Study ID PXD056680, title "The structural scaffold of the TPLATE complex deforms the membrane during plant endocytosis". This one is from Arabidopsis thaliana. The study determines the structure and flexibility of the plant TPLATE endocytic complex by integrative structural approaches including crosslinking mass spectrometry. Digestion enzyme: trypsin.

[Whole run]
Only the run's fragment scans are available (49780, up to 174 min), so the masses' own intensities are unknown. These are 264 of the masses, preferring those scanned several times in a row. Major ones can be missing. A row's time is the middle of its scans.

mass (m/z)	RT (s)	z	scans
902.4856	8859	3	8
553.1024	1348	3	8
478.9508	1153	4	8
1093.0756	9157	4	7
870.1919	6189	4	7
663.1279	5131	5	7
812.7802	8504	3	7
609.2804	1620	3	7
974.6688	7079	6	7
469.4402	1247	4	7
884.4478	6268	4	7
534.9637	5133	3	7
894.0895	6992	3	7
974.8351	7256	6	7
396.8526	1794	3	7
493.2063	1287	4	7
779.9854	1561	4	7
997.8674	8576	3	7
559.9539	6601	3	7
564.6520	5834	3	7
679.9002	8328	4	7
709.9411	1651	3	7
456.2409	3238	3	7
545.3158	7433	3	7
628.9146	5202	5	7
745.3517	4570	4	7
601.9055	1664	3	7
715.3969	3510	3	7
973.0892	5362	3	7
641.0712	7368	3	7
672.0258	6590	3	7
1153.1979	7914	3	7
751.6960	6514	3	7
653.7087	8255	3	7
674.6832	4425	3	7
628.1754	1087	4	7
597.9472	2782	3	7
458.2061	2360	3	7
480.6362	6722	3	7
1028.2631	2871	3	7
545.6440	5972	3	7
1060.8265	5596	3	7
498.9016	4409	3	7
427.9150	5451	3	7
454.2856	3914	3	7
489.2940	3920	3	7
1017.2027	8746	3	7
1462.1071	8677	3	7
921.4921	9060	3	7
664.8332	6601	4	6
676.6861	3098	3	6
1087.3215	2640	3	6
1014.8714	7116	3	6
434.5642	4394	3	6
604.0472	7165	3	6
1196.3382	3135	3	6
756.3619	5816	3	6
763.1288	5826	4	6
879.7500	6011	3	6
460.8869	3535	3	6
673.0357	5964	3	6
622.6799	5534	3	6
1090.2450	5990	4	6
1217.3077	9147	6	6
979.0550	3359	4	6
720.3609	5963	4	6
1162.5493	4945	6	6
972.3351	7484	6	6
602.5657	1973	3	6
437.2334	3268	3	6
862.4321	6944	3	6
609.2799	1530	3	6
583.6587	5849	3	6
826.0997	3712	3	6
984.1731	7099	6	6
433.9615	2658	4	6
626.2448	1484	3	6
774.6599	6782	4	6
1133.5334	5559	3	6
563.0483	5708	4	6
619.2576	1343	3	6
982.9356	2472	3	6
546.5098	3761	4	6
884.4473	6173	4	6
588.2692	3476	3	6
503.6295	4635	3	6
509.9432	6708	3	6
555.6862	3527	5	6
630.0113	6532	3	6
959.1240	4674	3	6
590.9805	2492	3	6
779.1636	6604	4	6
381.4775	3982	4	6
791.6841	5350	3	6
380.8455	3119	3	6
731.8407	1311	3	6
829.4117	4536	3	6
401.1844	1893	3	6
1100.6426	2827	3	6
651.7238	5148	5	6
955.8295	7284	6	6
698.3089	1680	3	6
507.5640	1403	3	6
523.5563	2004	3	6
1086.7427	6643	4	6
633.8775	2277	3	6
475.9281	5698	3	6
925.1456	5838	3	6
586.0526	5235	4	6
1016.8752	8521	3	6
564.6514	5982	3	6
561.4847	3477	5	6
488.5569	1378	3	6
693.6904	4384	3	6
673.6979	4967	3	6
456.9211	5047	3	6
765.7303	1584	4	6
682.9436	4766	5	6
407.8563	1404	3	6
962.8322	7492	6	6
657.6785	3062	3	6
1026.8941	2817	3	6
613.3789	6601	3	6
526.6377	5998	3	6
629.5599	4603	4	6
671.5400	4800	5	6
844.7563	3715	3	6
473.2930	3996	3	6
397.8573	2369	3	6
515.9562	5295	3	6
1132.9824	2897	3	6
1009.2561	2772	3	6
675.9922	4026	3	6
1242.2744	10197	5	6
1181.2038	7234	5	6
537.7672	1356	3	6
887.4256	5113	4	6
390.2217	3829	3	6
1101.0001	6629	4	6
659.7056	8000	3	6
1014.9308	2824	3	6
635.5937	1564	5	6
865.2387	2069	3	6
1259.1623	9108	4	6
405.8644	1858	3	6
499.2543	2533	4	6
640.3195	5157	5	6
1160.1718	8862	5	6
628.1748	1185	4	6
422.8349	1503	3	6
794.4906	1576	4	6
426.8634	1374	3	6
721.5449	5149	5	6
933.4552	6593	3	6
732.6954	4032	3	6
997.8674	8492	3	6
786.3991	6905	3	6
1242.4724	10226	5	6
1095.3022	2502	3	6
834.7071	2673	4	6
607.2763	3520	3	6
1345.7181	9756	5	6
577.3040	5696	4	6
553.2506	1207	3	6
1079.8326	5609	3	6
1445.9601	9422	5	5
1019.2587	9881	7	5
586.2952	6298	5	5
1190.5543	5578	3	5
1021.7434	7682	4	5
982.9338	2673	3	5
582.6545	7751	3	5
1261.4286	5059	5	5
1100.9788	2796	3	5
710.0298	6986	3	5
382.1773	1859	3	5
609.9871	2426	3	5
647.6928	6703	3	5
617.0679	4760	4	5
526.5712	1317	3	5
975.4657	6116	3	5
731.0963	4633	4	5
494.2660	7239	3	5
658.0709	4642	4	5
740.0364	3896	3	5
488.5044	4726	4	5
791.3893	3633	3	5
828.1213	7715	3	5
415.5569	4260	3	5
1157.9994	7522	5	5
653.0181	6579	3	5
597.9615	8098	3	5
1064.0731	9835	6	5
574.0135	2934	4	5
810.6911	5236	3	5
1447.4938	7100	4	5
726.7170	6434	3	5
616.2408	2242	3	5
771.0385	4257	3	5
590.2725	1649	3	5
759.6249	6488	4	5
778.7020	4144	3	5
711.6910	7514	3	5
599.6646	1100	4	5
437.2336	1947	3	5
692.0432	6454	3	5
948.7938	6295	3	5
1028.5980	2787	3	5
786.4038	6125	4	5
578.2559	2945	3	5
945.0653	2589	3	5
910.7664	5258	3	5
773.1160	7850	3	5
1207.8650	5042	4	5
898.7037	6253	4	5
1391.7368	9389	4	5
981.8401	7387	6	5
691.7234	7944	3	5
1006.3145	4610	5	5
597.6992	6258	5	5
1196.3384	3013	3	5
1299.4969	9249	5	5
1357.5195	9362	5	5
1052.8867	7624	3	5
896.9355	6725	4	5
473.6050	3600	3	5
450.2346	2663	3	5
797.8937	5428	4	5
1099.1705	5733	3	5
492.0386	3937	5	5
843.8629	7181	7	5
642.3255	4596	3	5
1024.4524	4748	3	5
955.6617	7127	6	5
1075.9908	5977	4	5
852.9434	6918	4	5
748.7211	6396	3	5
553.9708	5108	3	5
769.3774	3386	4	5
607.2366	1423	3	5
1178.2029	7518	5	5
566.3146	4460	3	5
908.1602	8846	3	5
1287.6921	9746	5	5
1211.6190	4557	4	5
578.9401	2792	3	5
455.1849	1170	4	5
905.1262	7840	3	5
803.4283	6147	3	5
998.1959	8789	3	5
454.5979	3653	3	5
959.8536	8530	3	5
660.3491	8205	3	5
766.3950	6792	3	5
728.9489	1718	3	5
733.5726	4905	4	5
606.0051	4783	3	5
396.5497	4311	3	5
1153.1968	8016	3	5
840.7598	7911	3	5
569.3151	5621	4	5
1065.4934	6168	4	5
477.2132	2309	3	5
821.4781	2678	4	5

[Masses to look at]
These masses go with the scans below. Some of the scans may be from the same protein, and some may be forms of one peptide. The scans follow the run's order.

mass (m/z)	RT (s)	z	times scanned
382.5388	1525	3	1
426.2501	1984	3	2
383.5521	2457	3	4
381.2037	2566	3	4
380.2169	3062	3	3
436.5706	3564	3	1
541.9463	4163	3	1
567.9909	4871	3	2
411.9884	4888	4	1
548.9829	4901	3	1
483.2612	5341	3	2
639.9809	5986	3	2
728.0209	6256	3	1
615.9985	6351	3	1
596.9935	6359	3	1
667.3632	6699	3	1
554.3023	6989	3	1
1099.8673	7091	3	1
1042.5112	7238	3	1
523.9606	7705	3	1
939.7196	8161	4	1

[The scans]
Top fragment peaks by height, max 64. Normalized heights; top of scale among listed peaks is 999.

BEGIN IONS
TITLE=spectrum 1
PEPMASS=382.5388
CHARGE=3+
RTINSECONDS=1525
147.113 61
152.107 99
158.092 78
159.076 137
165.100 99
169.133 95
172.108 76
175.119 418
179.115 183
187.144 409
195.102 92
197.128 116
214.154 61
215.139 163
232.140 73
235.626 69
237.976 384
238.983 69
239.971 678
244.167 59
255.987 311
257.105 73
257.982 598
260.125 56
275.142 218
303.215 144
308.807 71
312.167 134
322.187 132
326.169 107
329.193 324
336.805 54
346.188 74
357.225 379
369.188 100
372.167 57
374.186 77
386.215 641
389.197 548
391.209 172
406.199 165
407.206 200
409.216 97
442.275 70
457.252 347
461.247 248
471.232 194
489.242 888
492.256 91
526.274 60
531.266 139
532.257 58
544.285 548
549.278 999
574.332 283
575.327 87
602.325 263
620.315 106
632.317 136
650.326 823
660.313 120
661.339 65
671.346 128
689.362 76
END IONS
Best candidate: (+57.02)-RTSSISAGPGR (confidence 55%)
Protein: SH3 domain-containing protein (AXX17_At2g06100, A0A178VS05), if the peptide is right
Identified fragments: b2++ at 158.092 | y3++ at 165.100 | y1+ at 175.119 | y2+ at 232.140 | y3-NH3+ at 312.167 | y3+ at 329.193 | y4-NH3+ at 369.188 | y4+ at 386.215 | b8++ at 409.216 | y5+ at 457.252 | a4+ at 461.247 | b4-H2O+ at 471.232 | b4+ at 489.242 | y6-H2O+ at 526.274 | y6+ at 544.285 | a5+ at 574.332 | b5+ at 602.325 | b6-H2O+ at 671.346 | b6+ at 689.362

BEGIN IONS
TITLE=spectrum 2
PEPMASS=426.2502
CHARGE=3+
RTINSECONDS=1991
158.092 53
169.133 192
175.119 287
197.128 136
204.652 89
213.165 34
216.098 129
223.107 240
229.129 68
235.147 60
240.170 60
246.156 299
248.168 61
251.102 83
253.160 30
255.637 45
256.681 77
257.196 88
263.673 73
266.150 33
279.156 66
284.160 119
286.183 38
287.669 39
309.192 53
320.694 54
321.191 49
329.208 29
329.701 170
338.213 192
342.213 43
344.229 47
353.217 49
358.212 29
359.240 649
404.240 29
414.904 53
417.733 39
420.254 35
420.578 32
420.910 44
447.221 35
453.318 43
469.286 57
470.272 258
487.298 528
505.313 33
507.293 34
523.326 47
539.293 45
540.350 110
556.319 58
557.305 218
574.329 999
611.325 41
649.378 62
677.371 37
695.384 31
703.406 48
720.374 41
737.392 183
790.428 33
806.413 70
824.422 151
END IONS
Best candidate: KKPVSYSQLAR (confidence 99%)
Protein: SH3 domain-containing protein (AXX17_At2g06100, A0A178VS05)
Identified fragments: y1-NH3+ at 158.092 | PV-CO internal at 169.133 | y1+ at 175.119 | PV internal at 197.128 | SQ internal at 216.098 | SY-CO internal at 223.107 | y2-NH3+ at 229.129 | b2-NH3+ at 240.170 | y2+ at 246.156 | SY internal at 251.102 | b2+ at 257.196 | PVS-H2O internal at 266.150 | y5-NH3++ at 279.156 | PVS internal at 284.160 | y5++ at 287.669 | y3-NH3+ at 342.213 | y3+ at 359.240 | p-NH3+++ at 420.578 | p-NH3+++ M+1 at 420.910 | PVSY internal at 447.221 | b4+ at 453.318 | y4-H2O+ at 469.286 | y4-NH3+ at 470.272 | y4+ at 487.298 | b9-H2O++ at 507.293 | b5-NH3+ at 523.326 | b5+ at 540.350 | y5-H2O+ at 556.319 | y5-NH3+ at 557.305 | y5+ at 574.329 | b6+ at 703.406 | y6+ at 737.392 | y7-H2O+ at 806.413 | y7+ at 824.422

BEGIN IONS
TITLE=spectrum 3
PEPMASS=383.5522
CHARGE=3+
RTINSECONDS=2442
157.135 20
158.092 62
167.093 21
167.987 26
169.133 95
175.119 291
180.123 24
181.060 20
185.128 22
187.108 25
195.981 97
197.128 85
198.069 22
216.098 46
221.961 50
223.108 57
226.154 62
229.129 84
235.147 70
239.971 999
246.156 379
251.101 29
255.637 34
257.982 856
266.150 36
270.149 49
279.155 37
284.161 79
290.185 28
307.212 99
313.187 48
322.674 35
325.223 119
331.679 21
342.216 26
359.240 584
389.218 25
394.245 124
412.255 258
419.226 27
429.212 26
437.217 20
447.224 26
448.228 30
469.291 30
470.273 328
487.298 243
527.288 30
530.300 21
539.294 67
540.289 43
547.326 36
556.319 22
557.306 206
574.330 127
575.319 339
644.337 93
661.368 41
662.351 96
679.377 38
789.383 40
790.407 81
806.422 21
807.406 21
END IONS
Compared with scan 2, this peptide measures about 128.09 Da lighter. Shared peaks include that scan's y1+, y2+, y3+, y4+ and y5+. Shifted by that mass: that scan's b4+ to 325.223 (b3+ here), b5+ to 412.255 (b4+ here), b6+ to 575.319 (b5+ here).
Best candidate: KPVSYSQLAR (confidence 99%)
Protein: SH3 domain-containing protein (AXX17_At2g06100, A0A178VS05)
Identified fragments: LA-CO internal at 157.135 | y1-NH3+ at 158.092 | PV-CO internal at 169.133 | y1+ at 175.119 | y3++ at 180.123 | LA internal at 185.128 | VS internal at 187.108 | PV internal at 197.128 | SQ internal at 216.098 | SY-CO internal at 223.108 | b2+ at 226.154 | y2-NH3+ at 229.129 | y2+ at 246.156 | SY internal at 251.101 | PVS-H2O internal at 266.150 | b5-H2O++ at 279.155 | PVS internal at 284.161 | b3-H2O+ at 307.212 | QLA internal at 313.187 | b6-H2O++ at 322.674 | b3+ at 325.223 | b6++ at 331.679 | y3-NH3+ at 342.216 | y3+ at 359.240 | b4-H2O+ at 394.245 | b4+ at 412.255 | PVSY internal at 447.224 | y4-NH3+ at 470.273 | y4+ at 487.298 | a5+ at 547.326 | y5-H2O+ at 556.319 | b5-H2O+ at 557.306 | y5+ at 574.330 | b5+ at 575.319 | b6-H2O+ at 644.337 | b6+ at 662.351 | b7+ at 790.407 | y7-NH3+ at 807.406

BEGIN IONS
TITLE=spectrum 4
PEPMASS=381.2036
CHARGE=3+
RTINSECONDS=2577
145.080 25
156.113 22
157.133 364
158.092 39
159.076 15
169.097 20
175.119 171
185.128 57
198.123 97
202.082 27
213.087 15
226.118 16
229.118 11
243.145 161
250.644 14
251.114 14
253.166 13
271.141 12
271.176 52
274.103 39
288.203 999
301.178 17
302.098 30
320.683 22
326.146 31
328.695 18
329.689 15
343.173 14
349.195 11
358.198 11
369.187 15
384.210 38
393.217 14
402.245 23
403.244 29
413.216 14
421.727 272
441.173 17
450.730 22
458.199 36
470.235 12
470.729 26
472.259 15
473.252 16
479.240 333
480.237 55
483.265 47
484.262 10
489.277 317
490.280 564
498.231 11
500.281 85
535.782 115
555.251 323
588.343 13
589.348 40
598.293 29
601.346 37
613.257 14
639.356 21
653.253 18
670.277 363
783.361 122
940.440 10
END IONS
Best candidate: ALDE(+57.02)RPDIR (confidence 70%)
Protein: SH3 domain-containing protein (AXX17_At2g06100, A0A178VS05), if the peptide is right
Identified fragments: a2+ at 157.133 | y1-NH3+ at 158.092 | y1+ at 175.119 | b2+ at 185.128 | PD internal at 213.087 | LD internal at 229.118 | y4++ at 250.644 | y2-NH3+ at 271.176 | DE(+57.02)-CO internal at 274.103 | y2+ at 288.203 | DE(+57.02) internal at 302.098 | y5++ at 328.695 | E(+57.02)R internal at 343.173 | RPD internal at 369.187 | y6-NH3++ at 413.216 | y6++ at 421.727 | DE(+57.02)R internal at 458.199 | y7-H2O++ at 470.235 | y7-NH3++ at 470.729 | y7++ at 479.240 | y4+ at 500.281 | y8++ at 535.782 | DE(+57.02)RP internal at 555.251 | y5-NH3+ at 639.356 | y7-NH3+ at 940.440

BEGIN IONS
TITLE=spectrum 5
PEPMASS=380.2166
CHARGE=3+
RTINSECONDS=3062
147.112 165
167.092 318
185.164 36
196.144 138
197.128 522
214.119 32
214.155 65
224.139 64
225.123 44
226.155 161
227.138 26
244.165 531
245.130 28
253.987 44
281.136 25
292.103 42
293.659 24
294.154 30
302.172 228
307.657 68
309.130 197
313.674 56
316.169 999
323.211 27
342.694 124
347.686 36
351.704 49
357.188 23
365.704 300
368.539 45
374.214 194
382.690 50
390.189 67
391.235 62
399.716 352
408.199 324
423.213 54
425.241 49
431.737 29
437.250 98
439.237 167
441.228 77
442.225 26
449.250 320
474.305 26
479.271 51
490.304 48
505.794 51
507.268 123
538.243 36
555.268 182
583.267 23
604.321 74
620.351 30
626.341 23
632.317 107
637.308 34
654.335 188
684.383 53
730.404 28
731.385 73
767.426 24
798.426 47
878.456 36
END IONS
Best candidate: QLVNH(+57.02)VFPK (confidence 90%)
Protein: SH3 domain-containing protein (AXX17_At2g06100, A0A178VS05)
Identified fragments: y1+ at 147.112 | VN internal at 214.119 | a2+ at 214.155 | b2-H2O+ at 224.139 | b2-NH3+ at 225.123 | y2-H2O+ at 226.155 | y2-NH3+ at 227.138 | y2+ at 244.165 | FP internal at 245.130 | NH(+57.02)-CO internal at 281.136 | H(+57.02)V internal at 294.154 | NH(+57.02) internal at 309.130 | b5-H2O++ at 316.169 | b3-H2O+ at 323.211 | y5++ at 342.694 | b6-H2O++ at 365.704 | p-H2O+++ at 374.214 | y3+ at 391.235 | y6++ at 399.716 | VNH(+57.02) internal at 408.199 | b4-H2O+ at 437.250 | b7-H2O++ at 439.237 | y7++ at 449.250 | y4+ at 490.304 | y8++ at 505.794 | VNH(+57.02)V internal at 507.268 | NH(+57.02)VF internal at 555.268 | b5-NH3+ at 632.317 | y5+ at 684.383 | b6-H2O+ at 730.404 | b6-NH3+ at 731.385 | y6+ at 798.426 | b7-NH3+ at 878.456

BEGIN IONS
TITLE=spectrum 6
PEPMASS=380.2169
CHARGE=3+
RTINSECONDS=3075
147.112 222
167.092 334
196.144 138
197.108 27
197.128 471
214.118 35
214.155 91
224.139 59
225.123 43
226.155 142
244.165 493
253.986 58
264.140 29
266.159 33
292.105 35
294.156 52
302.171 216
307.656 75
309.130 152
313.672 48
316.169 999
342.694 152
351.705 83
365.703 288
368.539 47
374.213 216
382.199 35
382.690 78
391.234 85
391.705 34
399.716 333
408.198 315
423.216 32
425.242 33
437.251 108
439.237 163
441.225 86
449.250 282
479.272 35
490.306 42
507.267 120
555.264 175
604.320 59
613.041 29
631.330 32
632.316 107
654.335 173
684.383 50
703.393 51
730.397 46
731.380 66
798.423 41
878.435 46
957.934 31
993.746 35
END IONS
Same precursor as scan 5 and at about the same time. Recurring here: scan 5's y2+, y3+, y4+, y5+, y5++, y6+, y6++ and y7++.
Best candidate: QLVNH(+57.02)VFPK (confidence 90%)
Protein: SH3 domain-containing protein (AXX17_At2g06100, A0A178VS05)
Identified fragments: y1+ at 147.112 | VN internal at 214.118 | a2+ at 214.155 | b2-H2O+ at 224.139 | b2-NH3+ at 225.123 | y2-H2O+ at 226.155 | y2+ at 244.165 | H(+57.02)V-CO internal at 266.159 | H(+57.02)V internal at 294.156 | NH(+57.02) internal at 309.130 | b5-H2O++ at 316.169 | y5++ at 342.694 | b6-H2O++ at 365.703 | p-H2O+++ at 374.213 | y3+ at 391.234 | y6++ at 399.716 | VNH(+57.02) internal at 408.198 | b4-H2O+ at 437.251 | b7-H2O++ at 439.237 | H(+57.02)VF internal at 441.225 | y7++ at 449.250 | y4+ at 490.306 | VNH(+57.02)V internal at 507.267 | NH(+57.02)VF internal at 555.264 | b5-H2O+ at 631.330 | b5-NH3+ at 632.316 | y5+ at 684.383 | b6-H2O+ at 730.397 | b6-NH3+ at 731.380 | y6+ at 798.423

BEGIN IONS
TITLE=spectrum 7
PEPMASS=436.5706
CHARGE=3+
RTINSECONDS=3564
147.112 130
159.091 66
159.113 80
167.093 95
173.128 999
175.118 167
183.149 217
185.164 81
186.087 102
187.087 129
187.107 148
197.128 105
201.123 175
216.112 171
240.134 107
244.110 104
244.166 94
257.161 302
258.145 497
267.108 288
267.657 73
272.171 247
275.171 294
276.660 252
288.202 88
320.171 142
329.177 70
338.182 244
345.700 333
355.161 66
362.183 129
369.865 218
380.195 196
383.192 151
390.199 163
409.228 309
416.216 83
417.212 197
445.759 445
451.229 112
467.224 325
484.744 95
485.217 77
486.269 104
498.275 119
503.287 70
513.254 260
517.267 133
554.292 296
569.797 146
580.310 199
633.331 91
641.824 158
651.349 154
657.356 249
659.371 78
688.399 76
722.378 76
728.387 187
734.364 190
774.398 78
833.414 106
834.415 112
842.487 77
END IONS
Best candidate: SIHELAAT(-18.01)LDQK (confidence 75%) / SIHELAATLD(-18.01)QK (confidence 15%)
These differ only in where the modification sits.
Protein: SH3 domain-containing protein (AXX17_At2g06100, A0A178VS05)
Identified fragments (first sequence): y1+ at 147.112 | a2+ at 173.128 | y3-NH3++ at 187.087 | T(-18.01)L internal at 197.128 | b2+ at 201.123 | y2-H2O+ at 257.161 | y2-NH3+ at 258.145 | HE internal at 267.108 | y2+ at 275.171 | b3-H2O+ at 320.171 | y6++ at 329.177 | b3+ at 338.182 | IHE-H2O internal at 362.183 | y10+++ at 369.865 | IHE internal at 380.195 | AT(-18.01)LD internal at 383.192 | y3+ at 390.199 | HELA internal at 451.229 | b4+ at 467.224 | y4+ at 503.287 | b10++ at 517.267 | y10++ at 554.292 | b5+ at 580.310 | b6-H2O+ at 633.331 | b6+ at 651.349 | y6+ at 657.356 | b7+ at 722.378 | y7+ at 728.387

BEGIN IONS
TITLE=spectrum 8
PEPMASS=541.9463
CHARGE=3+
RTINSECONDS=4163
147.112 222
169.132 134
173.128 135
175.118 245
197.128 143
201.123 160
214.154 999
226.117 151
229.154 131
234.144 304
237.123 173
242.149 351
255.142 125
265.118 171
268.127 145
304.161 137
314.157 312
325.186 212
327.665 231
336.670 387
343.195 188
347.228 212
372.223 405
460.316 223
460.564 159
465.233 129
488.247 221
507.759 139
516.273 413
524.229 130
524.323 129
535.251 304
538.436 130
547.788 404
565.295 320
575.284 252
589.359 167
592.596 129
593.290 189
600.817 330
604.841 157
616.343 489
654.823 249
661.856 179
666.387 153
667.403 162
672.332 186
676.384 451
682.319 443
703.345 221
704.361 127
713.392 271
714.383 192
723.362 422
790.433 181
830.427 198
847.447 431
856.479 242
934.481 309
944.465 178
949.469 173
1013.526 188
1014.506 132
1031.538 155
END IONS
Best candidate: (+57.02)-ALTYSPSGNSELLSK (confidence 70%)
Protein: SH3 domain-containing protein (AXX17_At2g06100, A0A178VS05), if the peptide is right
Identified fragments: y1+ at 147.112 | LS-CO internal at 173.128 | LS internal at 201.123 | a2+ at 214.154 | y2+ at 234.144 | TY-CO internal at 237.123 | b2+ at 242.149 | TY internal at 265.118 | b3-H2O+ at 325.186 | b3+ at 343.195 | y3+ at 347.228 | y4+ at 460.316 | LTYS internal at 465.233 | b4-H2O+ at 488.247 | y10-NH3++ at 507.759 | y10++ at 516.273 | a5+ at 565.295 | b5-H2O+ at 575.284 | y5+ at 589.359 | b5+ at 593.290 | b6-H2O+ at 672.332 | y6+ at 676.384 | y7+ at 790.433 | y8-NH3+ at 830.427 | y8+ at 847.447 | y9+ at 934.481 | y10-H2O+ at 1013.526 | y10-NH3+ at 1014.506 | y10+ at 1031.538

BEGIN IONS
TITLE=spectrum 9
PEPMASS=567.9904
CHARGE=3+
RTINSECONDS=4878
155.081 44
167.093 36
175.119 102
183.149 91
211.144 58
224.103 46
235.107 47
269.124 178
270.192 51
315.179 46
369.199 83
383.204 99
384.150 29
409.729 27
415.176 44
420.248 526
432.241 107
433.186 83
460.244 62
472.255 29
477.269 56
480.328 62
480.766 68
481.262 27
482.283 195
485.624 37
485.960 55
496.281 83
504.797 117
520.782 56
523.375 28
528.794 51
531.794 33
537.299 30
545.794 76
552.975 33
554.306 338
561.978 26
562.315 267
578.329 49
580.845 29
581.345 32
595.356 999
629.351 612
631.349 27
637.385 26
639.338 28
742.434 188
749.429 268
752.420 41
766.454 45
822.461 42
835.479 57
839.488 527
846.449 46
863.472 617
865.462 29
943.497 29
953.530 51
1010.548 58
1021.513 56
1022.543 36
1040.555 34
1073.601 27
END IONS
Best candidate: RLPLDPGNPLFLH(+57.02)R (confidence 75%)
Protein: SH3 domain-containing protein (AXX17_At2g06100, A0A178VS05), if the peptide is right
Identified fragments: PG internal at 155.081 | y1+ at 175.119 | LP-CO internal at 183.149 | LP internal at 211.144 | PGN internal at 269.124 | b2+ at 270.192 | y4++ at 315.179 | y2+ at 369.199 | DPGN internal at 384.150 | y6++ at 420.248 | b8++ at 432.241 | b9-NH3++ at 472.255 | y7++ at 477.269 | b4+ at 480.328 | b9++ at 480.766 | y3+ at 482.283 | b10-NH3++ at 528.794 | y9-NH3++ at 545.794 | y9++ at 554.306 | p-NH3+++ at 562.315 | b5-NH3+ at 578.329 | b5+ at 595.356 | y4+ at 629.351 | y5+ at 742.434 | b7+ at 749.429 | y6-NH3+ at 822.461 | a8+ at 835.479 | y6+ at 839.488 | b8-NH3+ at 846.449 | b8+ at 863.472 | b9-NH3+ at 943.497 | y7+ at 953.530 | y8+ at 1010.548 | b10+ at 1073.601

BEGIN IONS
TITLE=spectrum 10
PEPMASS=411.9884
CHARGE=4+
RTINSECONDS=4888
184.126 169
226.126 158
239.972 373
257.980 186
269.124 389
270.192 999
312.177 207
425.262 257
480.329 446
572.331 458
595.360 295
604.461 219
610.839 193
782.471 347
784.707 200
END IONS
Best candidate: RLPLDPGNPLFLHR (confidence 99%)
Protein: SH3 domain-containing protein (AXX17_At2g06100, A0A178VS05)
Identified fragments: b3++ at 184.126 | PGN internal at 269.124 | b2+ at 270.192 | y2+ at 312.177 | y3+ at 425.262 | b4+ at 480.329 | y4+ at 572.331 | b5+ at 595.360 | b11++ at 610.839 | y6+ at 782.471

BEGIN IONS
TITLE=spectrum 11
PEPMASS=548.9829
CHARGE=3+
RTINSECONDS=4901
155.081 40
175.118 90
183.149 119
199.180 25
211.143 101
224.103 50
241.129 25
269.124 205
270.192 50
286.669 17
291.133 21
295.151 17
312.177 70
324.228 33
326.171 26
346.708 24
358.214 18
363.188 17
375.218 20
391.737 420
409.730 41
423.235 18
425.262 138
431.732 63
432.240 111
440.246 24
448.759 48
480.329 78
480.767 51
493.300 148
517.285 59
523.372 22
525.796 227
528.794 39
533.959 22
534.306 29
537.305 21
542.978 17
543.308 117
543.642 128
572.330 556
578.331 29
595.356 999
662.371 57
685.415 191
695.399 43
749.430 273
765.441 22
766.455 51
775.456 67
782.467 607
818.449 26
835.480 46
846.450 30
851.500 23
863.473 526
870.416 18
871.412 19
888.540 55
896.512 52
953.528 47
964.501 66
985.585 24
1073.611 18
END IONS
Same neutral mass as scan 10, at another charge and at about the same time. The peaks in common include that scan's b2+, b4+, b5+, y2+, y3+, y4+ and y6+.
Best candidate: RLPLDPGNPLFLHR (confidence 99%)
Protein: SH3 domain-containing protein (AXX17_At2g06100, A0A178VS05)
Identified fragments: PG internal at 155.081 | y1+ at 175.118 | LP-CO internal at 183.149 | LP internal at 211.143 | PGN internal at 269.124 | b2+ at 270.192 | y4++ at 286.669 | y2-NH3+ at 295.151 | y2+ at 312.177 | LPL internal at 324.228 | PLD internal at 326.171 | b6++ at 346.708 | PLF internal at 358.214 | b7++ at 375.218 | y6++ at 391.737 | b8-H2O++ at 423.235 | y3+ at 425.262 | b8++ at 432.240 | y7-NH3++ at 440.246 | y7++ at 448.759 | b4+ at 480.329 | b9++ at 480.767 | y9-NH3++ at 517.285 | y9++ at 525.796 | b10-NH3++ at 528.794 | b10++ at 537.305 | p-H2O+++ at 542.978 | p-NH3+++ at 543.308 | p-NH3+++ M+1 at 543.642 | y4+ at 572.330 | b5-NH3+ at 578.331 | b5+ at 595.356 | y5+ at 685.415 | b7+ at 749.430 | y6-NH3+ at 765.441 | y6+ at 782.467 | a8+ at 835.480 | b8-NH3+ at 846.450 | b8+ at 863.473 | y7+ at 896.512 | y8+ at 953.528 | b10+ at 1073.611

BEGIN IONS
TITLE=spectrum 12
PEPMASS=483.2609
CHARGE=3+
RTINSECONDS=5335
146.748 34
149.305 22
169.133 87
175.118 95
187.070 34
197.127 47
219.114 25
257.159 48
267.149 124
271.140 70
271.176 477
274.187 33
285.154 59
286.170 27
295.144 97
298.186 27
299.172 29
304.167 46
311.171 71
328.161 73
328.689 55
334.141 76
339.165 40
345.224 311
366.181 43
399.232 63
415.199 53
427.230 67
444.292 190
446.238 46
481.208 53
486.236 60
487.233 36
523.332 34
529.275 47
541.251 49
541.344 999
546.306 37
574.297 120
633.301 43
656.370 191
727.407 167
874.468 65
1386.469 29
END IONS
Best candidate: AAQGVFFADPVAVR (confidence 99%)
Protein: SH3 domain-containing protein (AXX17_At2g06100, A0A178VS05)
Identified fragments: PV-CO internal at 169.133 | y1+ at 175.118 | AD internal at 187.070 | PV internal at 197.127 | FA internal at 219.114 | y2-NH3+ at 257.159 | FF-CO internal at 267.149 | b3+ at 271.140 | y5++ at 271.176 | y2+ at 274.187 | QGV internal at 285.154 | FF internal at 295.144 | GVF internal at 304.167 | b4+ at 328.161 | y6++ at 328.689 | FAD internal at 334.141 | y3+ at 345.224 | FFA internal at 366.181 | a5+ at 399.232 | b5+ at 427.230 | y4+ at 444.292 | FFAD internal at 481.208 | y5+ at 541.344 | a6+ at 546.306 | b6+ at 574.297 | y6+ at 656.370 | y7+ at 727.407 | y8+ at 874.468

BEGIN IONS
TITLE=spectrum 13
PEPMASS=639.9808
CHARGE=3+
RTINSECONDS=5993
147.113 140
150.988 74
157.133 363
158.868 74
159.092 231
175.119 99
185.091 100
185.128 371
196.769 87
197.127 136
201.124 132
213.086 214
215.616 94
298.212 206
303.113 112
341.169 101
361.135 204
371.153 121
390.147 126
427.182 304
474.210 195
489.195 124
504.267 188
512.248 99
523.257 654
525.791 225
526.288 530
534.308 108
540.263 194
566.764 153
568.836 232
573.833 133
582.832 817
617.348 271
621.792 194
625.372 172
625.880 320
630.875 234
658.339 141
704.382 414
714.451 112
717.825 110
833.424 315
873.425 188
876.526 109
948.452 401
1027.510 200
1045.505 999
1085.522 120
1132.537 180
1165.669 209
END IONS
Best candidate: not identified

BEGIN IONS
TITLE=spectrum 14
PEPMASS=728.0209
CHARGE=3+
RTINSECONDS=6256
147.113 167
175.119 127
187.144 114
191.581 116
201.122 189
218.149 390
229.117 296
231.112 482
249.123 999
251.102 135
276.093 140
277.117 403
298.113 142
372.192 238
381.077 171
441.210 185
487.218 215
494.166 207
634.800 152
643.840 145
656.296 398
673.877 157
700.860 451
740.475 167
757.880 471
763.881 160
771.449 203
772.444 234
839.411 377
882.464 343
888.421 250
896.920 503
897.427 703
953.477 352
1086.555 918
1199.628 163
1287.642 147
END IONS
Best candidate: EFLDYNNSIGFIIH(+57.02)EDAK (confidence 60%) / EFLDYNNSIGFIIHE(+57.02)DAK (confidence 15%)
These differ only in where the modification sits.
Protein: Eukaryotic translation initiation factor 4E-1 (EIF4E1, O23252), if the peptide is right
Identified fragments (first sequence): y1+ at 147.113 | y2-NH3+ at 201.122 | y2+ at 218.149 | LD internal at 229.117 | a2+ at 249.123 | b2+ at 277.117 | b3-H2O+ at 372.192 | b4-H2O+ at 487.218 | y11++ at 643.840 | y5+ at 656.296 | y12++ at 700.860 | y13++ at 757.880 | y14++ at 839.411 | y7+ at 882.464 | y15-NH3++ at 888.421 | y15++ at 896.920 | y15++ M+1 at 897.427 | y9+ at 1086.555 | y10+ at 1199.628

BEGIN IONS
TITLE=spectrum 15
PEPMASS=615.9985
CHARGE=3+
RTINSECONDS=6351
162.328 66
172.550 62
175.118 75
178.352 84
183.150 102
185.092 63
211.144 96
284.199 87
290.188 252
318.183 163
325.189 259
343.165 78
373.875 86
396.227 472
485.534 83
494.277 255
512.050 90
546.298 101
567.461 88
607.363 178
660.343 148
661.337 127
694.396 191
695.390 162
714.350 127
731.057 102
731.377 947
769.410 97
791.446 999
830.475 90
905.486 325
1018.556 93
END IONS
Best candidate: (+57.02)-LFIDNAPLNPSIATFR (confidence 70%)
Protein: Pentatricopeptide repeat-containing protein At3g49240, mitochondrial (EMB1796, Q9M3A8), if the peptide is right
Identified fragments: y1+ at 175.118 | PL-CO internal at 183.150 | PS internal at 185.092 | PL internal at 211.144 | a2+ at 290.188 | b2+ at 318.183 | PLN internal at 325.189 | IDN internal at 343.165 | y7++ at 396.227 | y4+ at 494.277 | b4+ at 546.298 | y5+ at 607.363 | b5+ at 660.343 | y6+ at 694.396 | b6-NH3+ at 714.350 | b6+ at 731.377 | y7+ at 791.446 | y8+ at 905.486 | y9+ at 1018.556

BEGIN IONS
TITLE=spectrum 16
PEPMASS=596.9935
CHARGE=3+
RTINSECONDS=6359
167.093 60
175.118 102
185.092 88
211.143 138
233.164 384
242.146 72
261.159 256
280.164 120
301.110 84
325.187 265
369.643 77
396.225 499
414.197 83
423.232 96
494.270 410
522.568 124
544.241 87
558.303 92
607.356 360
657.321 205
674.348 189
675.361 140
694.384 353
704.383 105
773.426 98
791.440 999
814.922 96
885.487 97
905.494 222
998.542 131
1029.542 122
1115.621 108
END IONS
Best candidate: LFIDNAPLNPSIATFR (confidence 99%)
Protein: Pentatricopeptide repeat-containing protein At3g49240, mitochondrial (EMB1796, Q9M3A8)
Identified fragments: y1+ at 175.118 | PS internal at 185.092 | PL internal at 211.143 | a2+ at 233.164 | b2+ at 261.159 | PLN internal at 325.187 | y7++ at 396.225 | IDNA internal at 414.197 | y3+ at 423.232 | y4+ at 494.270 | y5+ at 607.356 | b6-NH3+ at 657.321 | b6+ at 674.348 | y6+ at 694.384 | y7-H2O+ at 773.426 | y7+ at 791.440 | y8+ at 905.494 | b9+ at 998.542 | y10+ at 1115.621

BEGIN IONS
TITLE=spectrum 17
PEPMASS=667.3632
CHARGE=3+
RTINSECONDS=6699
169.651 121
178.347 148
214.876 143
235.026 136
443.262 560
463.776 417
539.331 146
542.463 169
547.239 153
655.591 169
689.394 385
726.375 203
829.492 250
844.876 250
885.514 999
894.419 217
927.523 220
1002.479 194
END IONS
Best candidate: EFPVTEDALLPVGTSLGVR (confidence 60%)
Protein: Large ribosomal subunit protein uL3m (RPL3B, Q9LRN8), if the peptide is right
Identified fragments: y9++ at 443.262 | y7+ at 689.394 | y9+ at 885.514 | b9+ at 1002.479

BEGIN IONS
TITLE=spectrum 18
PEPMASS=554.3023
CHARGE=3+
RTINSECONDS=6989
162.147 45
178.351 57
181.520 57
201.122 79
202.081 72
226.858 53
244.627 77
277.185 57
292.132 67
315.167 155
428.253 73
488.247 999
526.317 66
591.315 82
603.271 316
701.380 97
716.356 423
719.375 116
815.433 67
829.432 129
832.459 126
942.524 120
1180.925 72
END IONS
Best candidate: NSILYQLLLDPSER (confidence 99%)
Protein: SH3 domain-containing protein (AXX17_At2g06100, A0A178VS05)
Identified fragments: SI internal at 201.122 | b2+ at 202.081 | y4++ at 244.627 | YQ internal at 292.132 | b3+ at 315.167 | b4+ at 428.253 | y4+ at 488.247 | b5+ at 591.315 | y5+ at 603.271 | y6+ at 716.356 | b6+ at 719.375 | b7-NH3+ at 815.433 | y7+ at 829.432 | b7+ at 832.459 | y8+ at 942.524

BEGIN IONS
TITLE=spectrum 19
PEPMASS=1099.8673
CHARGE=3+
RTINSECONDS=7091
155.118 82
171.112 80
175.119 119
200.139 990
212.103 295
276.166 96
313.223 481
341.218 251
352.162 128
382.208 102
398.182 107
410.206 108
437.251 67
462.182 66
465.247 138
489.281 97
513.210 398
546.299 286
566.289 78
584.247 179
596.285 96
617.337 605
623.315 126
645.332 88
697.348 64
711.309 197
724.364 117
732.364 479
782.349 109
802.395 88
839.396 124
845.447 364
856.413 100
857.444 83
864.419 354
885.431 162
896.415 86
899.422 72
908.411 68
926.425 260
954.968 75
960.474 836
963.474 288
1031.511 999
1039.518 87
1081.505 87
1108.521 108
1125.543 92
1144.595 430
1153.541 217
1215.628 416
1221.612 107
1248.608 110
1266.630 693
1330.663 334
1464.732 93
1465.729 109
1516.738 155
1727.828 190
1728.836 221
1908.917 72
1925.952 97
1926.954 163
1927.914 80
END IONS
Best candidate: RILSDTGM(+15.99)TPGGGIPTPNWDALADIDAGGGVTR (confidence 85%)
Protein: SH3 domain-containing protein (AXX17_At2g06100, A0A178VS05)
Identified fragments: GI internal at 171.112 | y1+ at 175.119 | PN internal at 212.103 | y2+ at 276.166 | PGGGI internal at 382.208 | PNW internal at 398.182 | PTPN internal at 410.206 | y5+ at 489.281 | PNWD internal at 513.210 | y6+ at 546.299 | PNWDA internal at 584.247 | PTPNW internal at 596.285 | y7+ at 617.337 | PTPNWD internal at 711.309 | y8+ at 732.364 | y9+ at 845.447 | y17++ at 864.419 | y10+ at 960.474 | y19++ at 963.474 | y11+ at 1031.511 | y21-H2O++ at 1039.518 | b22-NH3++ at 1125.543 | y12+ at 1144.595 | y13+ at 1215.628 | y14+ at 1330.663 | y15+ at 1516.738 | y17+ at 1727.828 | y17+ M+1 at 1728.836 | y19-NH3+ at 1908.917 | y19+ at 1925.952 | y19+ M+1 at 1926.954

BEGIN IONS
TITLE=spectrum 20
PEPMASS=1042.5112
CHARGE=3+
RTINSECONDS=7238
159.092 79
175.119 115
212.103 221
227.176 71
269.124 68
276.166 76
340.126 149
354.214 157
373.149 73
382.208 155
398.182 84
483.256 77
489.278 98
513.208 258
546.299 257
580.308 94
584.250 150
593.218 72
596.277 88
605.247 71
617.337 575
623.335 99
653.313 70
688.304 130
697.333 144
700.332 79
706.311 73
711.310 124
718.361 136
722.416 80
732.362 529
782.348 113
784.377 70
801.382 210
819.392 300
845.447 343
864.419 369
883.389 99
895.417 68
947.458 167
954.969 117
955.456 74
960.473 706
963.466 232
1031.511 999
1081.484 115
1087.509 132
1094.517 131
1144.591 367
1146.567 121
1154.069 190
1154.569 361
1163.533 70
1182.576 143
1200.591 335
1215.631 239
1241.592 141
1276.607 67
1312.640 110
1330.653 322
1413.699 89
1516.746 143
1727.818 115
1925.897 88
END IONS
Compared with scan 19, the neutral mass is about 172.07 Da lighter. Shared peaks include scan 19's y11+, y12+, y13+, y14+, y15+, y17+, y17++ and y19++.
Best candidate: ILSDTGMTPGGGIPTPNWDALADIDAGGGVTR (confidence 99%)
Protein: SH3 domain-containing protein (AXX17_At2g06100, A0A178VS05)
Identified fragments: imm(W) at 159.092 | y1+ at 175.119 | PN internal at 212.103 | b2+ at 227.176 | PGGG internal at 269.124 | y2+ at 276.166 | WDA internal at 373.149 | PGGGI internal at 382.208 | PNW internal at 398.182 | y5+ at 489.278 | PNWD internal at 513.208 | y6+ at 546.299 | y7+ at 617.337 | PNWDAL internal at 697.333 | b7-H2O+ at 700.332 | PTPNWD internal at 711.310 | y8+ at 732.362 | b8-H2O+ at 801.382 | b8+ at 819.392 | y9+ at 845.447 | y17++ at 864.419 | b10-H2O+ at 955.456 | y10+ at 960.473 | y19++ at 963.466 | y11+ at 1031.511 | b12+ at 1087.509 | y12+ at 1144.591 | y24++ at 1154.069 | y24++ M+1 at 1154.569 | b13-H2O+ at 1182.576 | b13+ at 1200.591 | y13+ at 1215.631 | y14-H2O+ at 1312.640 | y14+ at 1330.653 | y15+ at 1516.746 | y17+ at 1727.818

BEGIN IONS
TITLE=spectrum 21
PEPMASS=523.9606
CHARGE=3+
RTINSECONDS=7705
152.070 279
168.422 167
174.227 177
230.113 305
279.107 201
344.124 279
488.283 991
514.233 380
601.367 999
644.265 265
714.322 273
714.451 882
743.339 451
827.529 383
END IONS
Best candidate: (+57.02)-ATPDMAVILLEIAR (confidence 35%)
Protein: SH3 domain-containing protein (AXX17_At2g06100, A0A178VS05), if the peptide is right
Identified fragments: b2+ at 230.113 | y4+ at 488.283 | PDMAV internal at 514.233 | y5+ at 601.367 | b6+ at 644.265 | y6+ at 714.451 | b7+ at 743.339 | y7+ at 827.529

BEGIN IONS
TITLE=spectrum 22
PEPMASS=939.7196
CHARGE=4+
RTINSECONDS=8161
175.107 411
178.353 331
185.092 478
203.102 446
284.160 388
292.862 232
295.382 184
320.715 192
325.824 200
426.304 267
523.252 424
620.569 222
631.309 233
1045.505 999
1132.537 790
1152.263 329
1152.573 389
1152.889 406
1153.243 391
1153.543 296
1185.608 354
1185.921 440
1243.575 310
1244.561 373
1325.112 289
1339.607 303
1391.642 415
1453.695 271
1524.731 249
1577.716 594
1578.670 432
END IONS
Best candidate: TTVAC(+57.02)EC(+57.02)VYVRAMVIKALIWMQSPDESLDELK (confidence 60%)
Protein: SH3 domain-containing protein (AXX17_At2g06100, A0A178VS05), if the peptide is right
Identified fragments: a2+ at 175.107 | b2-H2O+ at 185.092 | b2+ at 203.102 | b3-H2O+ at 284.160 | IKAL internal at 426.304 | y9++ at 523.252 | y9+ at 1045.505 | y10+ at 1132.537 | y11-NH3+ at 1243.575 | b11+ at 1339.607 | y12+ at 1391.642 | b25-NH3++ at 1453.695 | y13+ at 1577.716

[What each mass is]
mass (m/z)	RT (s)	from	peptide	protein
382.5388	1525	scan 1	(+57.02)-RTSSISAGPGR (uncertain)	SH3 domain-containing protein (A0A178VS05), if the peptide is right
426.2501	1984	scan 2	KKPVSYSQLAR	SH3 domain-containing protein (A0A178VS05)
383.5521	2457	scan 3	KPVSYSQLAR	SH3 domain-containing protein (A0A178VS05)
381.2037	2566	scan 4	ALDE(+57.02)RPDIR (uncertain)	SH3 domain-containing protein (A0A178VS05), if the peptide is right
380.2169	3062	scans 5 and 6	QLVNH(+57.02)VFPK	SH3 domain-containing protein (A0A178VS05)
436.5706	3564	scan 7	SIHELAAT(-18.01)LDQK (site uncertain)	SH3 domain-containing protein (A0A178VS05)
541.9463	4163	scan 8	(+57.02)-ALTYSPSGNSELLSK (uncertain)	SH3 domain-containing protein (A0A178VS05), if the peptide is right
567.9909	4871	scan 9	RLPLDPGNPLFLH(+57.02)R (uncertain)	SH3 domain-containing protein (A0A178VS05), if the peptide is right
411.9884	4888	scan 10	RLPLDPGNPLFLHR	SH3 domain-containing protein (A0A178VS05)
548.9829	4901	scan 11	RLPLDPGNPLFLHR	SH3 domain-containing protein (A0A178VS05)
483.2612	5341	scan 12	AAQGVFFADPVAVR	SH3 domain-containing protein (A0A178VS05)
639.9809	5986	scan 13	no label	-
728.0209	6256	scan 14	EFLDYNNSIGFIIH(+57.02)EDAK (uncertain)	EIF4E1, if the peptide is right
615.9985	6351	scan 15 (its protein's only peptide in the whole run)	(+57.02)-LFIDNAPLNPSIATFR (uncertain)	EMB1796, if the peptide is right (rests on one peptide)
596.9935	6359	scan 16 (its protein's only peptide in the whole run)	LFIDNAPLNPSIATFR	EMB1796 (rests on one peptide)
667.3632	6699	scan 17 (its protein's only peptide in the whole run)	EFPVTEDALLPVGTSLGVR (uncertain)	RPL3B, if the peptide is right (rests on one peptide)
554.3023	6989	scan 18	NSILYQLLLDPSER	SH3 domain-containing protein (A0A178VS05)
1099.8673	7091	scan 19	RILSDTGM(+15.99)TPGGGIPTPNWDALADIDAGGGVTR	SH3 domain-containing protein (A0A178VS05)
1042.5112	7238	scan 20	ILSDTGMTPGGGIPTPNWDALADIDAGGGVTR	SH3 domain-containing protein (A0A178VS05)
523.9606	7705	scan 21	(+57.02)-ATPDMAVILLEIAR (only a guess)	SH3 domain-containing protein (A0A178VS05), if the peptide is right
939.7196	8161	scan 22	TTVAC(+57.02)EC(+57.02)VYVRAMVIKALIWMQSPDESLDELK (uncertain)	SH3 domain-containing protein (A0A178VS05), if the peptide is right

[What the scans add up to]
- Scans 2, 3, 5, 6, 7, 10, 11, 12, 18, 19 and 20: 9 peptides of SH3 domain-containing protein (AXX17_At2g06100, A0A178VS05). These scans cover residues 98-120, 125-133, 170-202, 297-324 and 394-407 of its 1196 residues. Scans 1, 4, 8, 9, 21 and 22 may belong here too.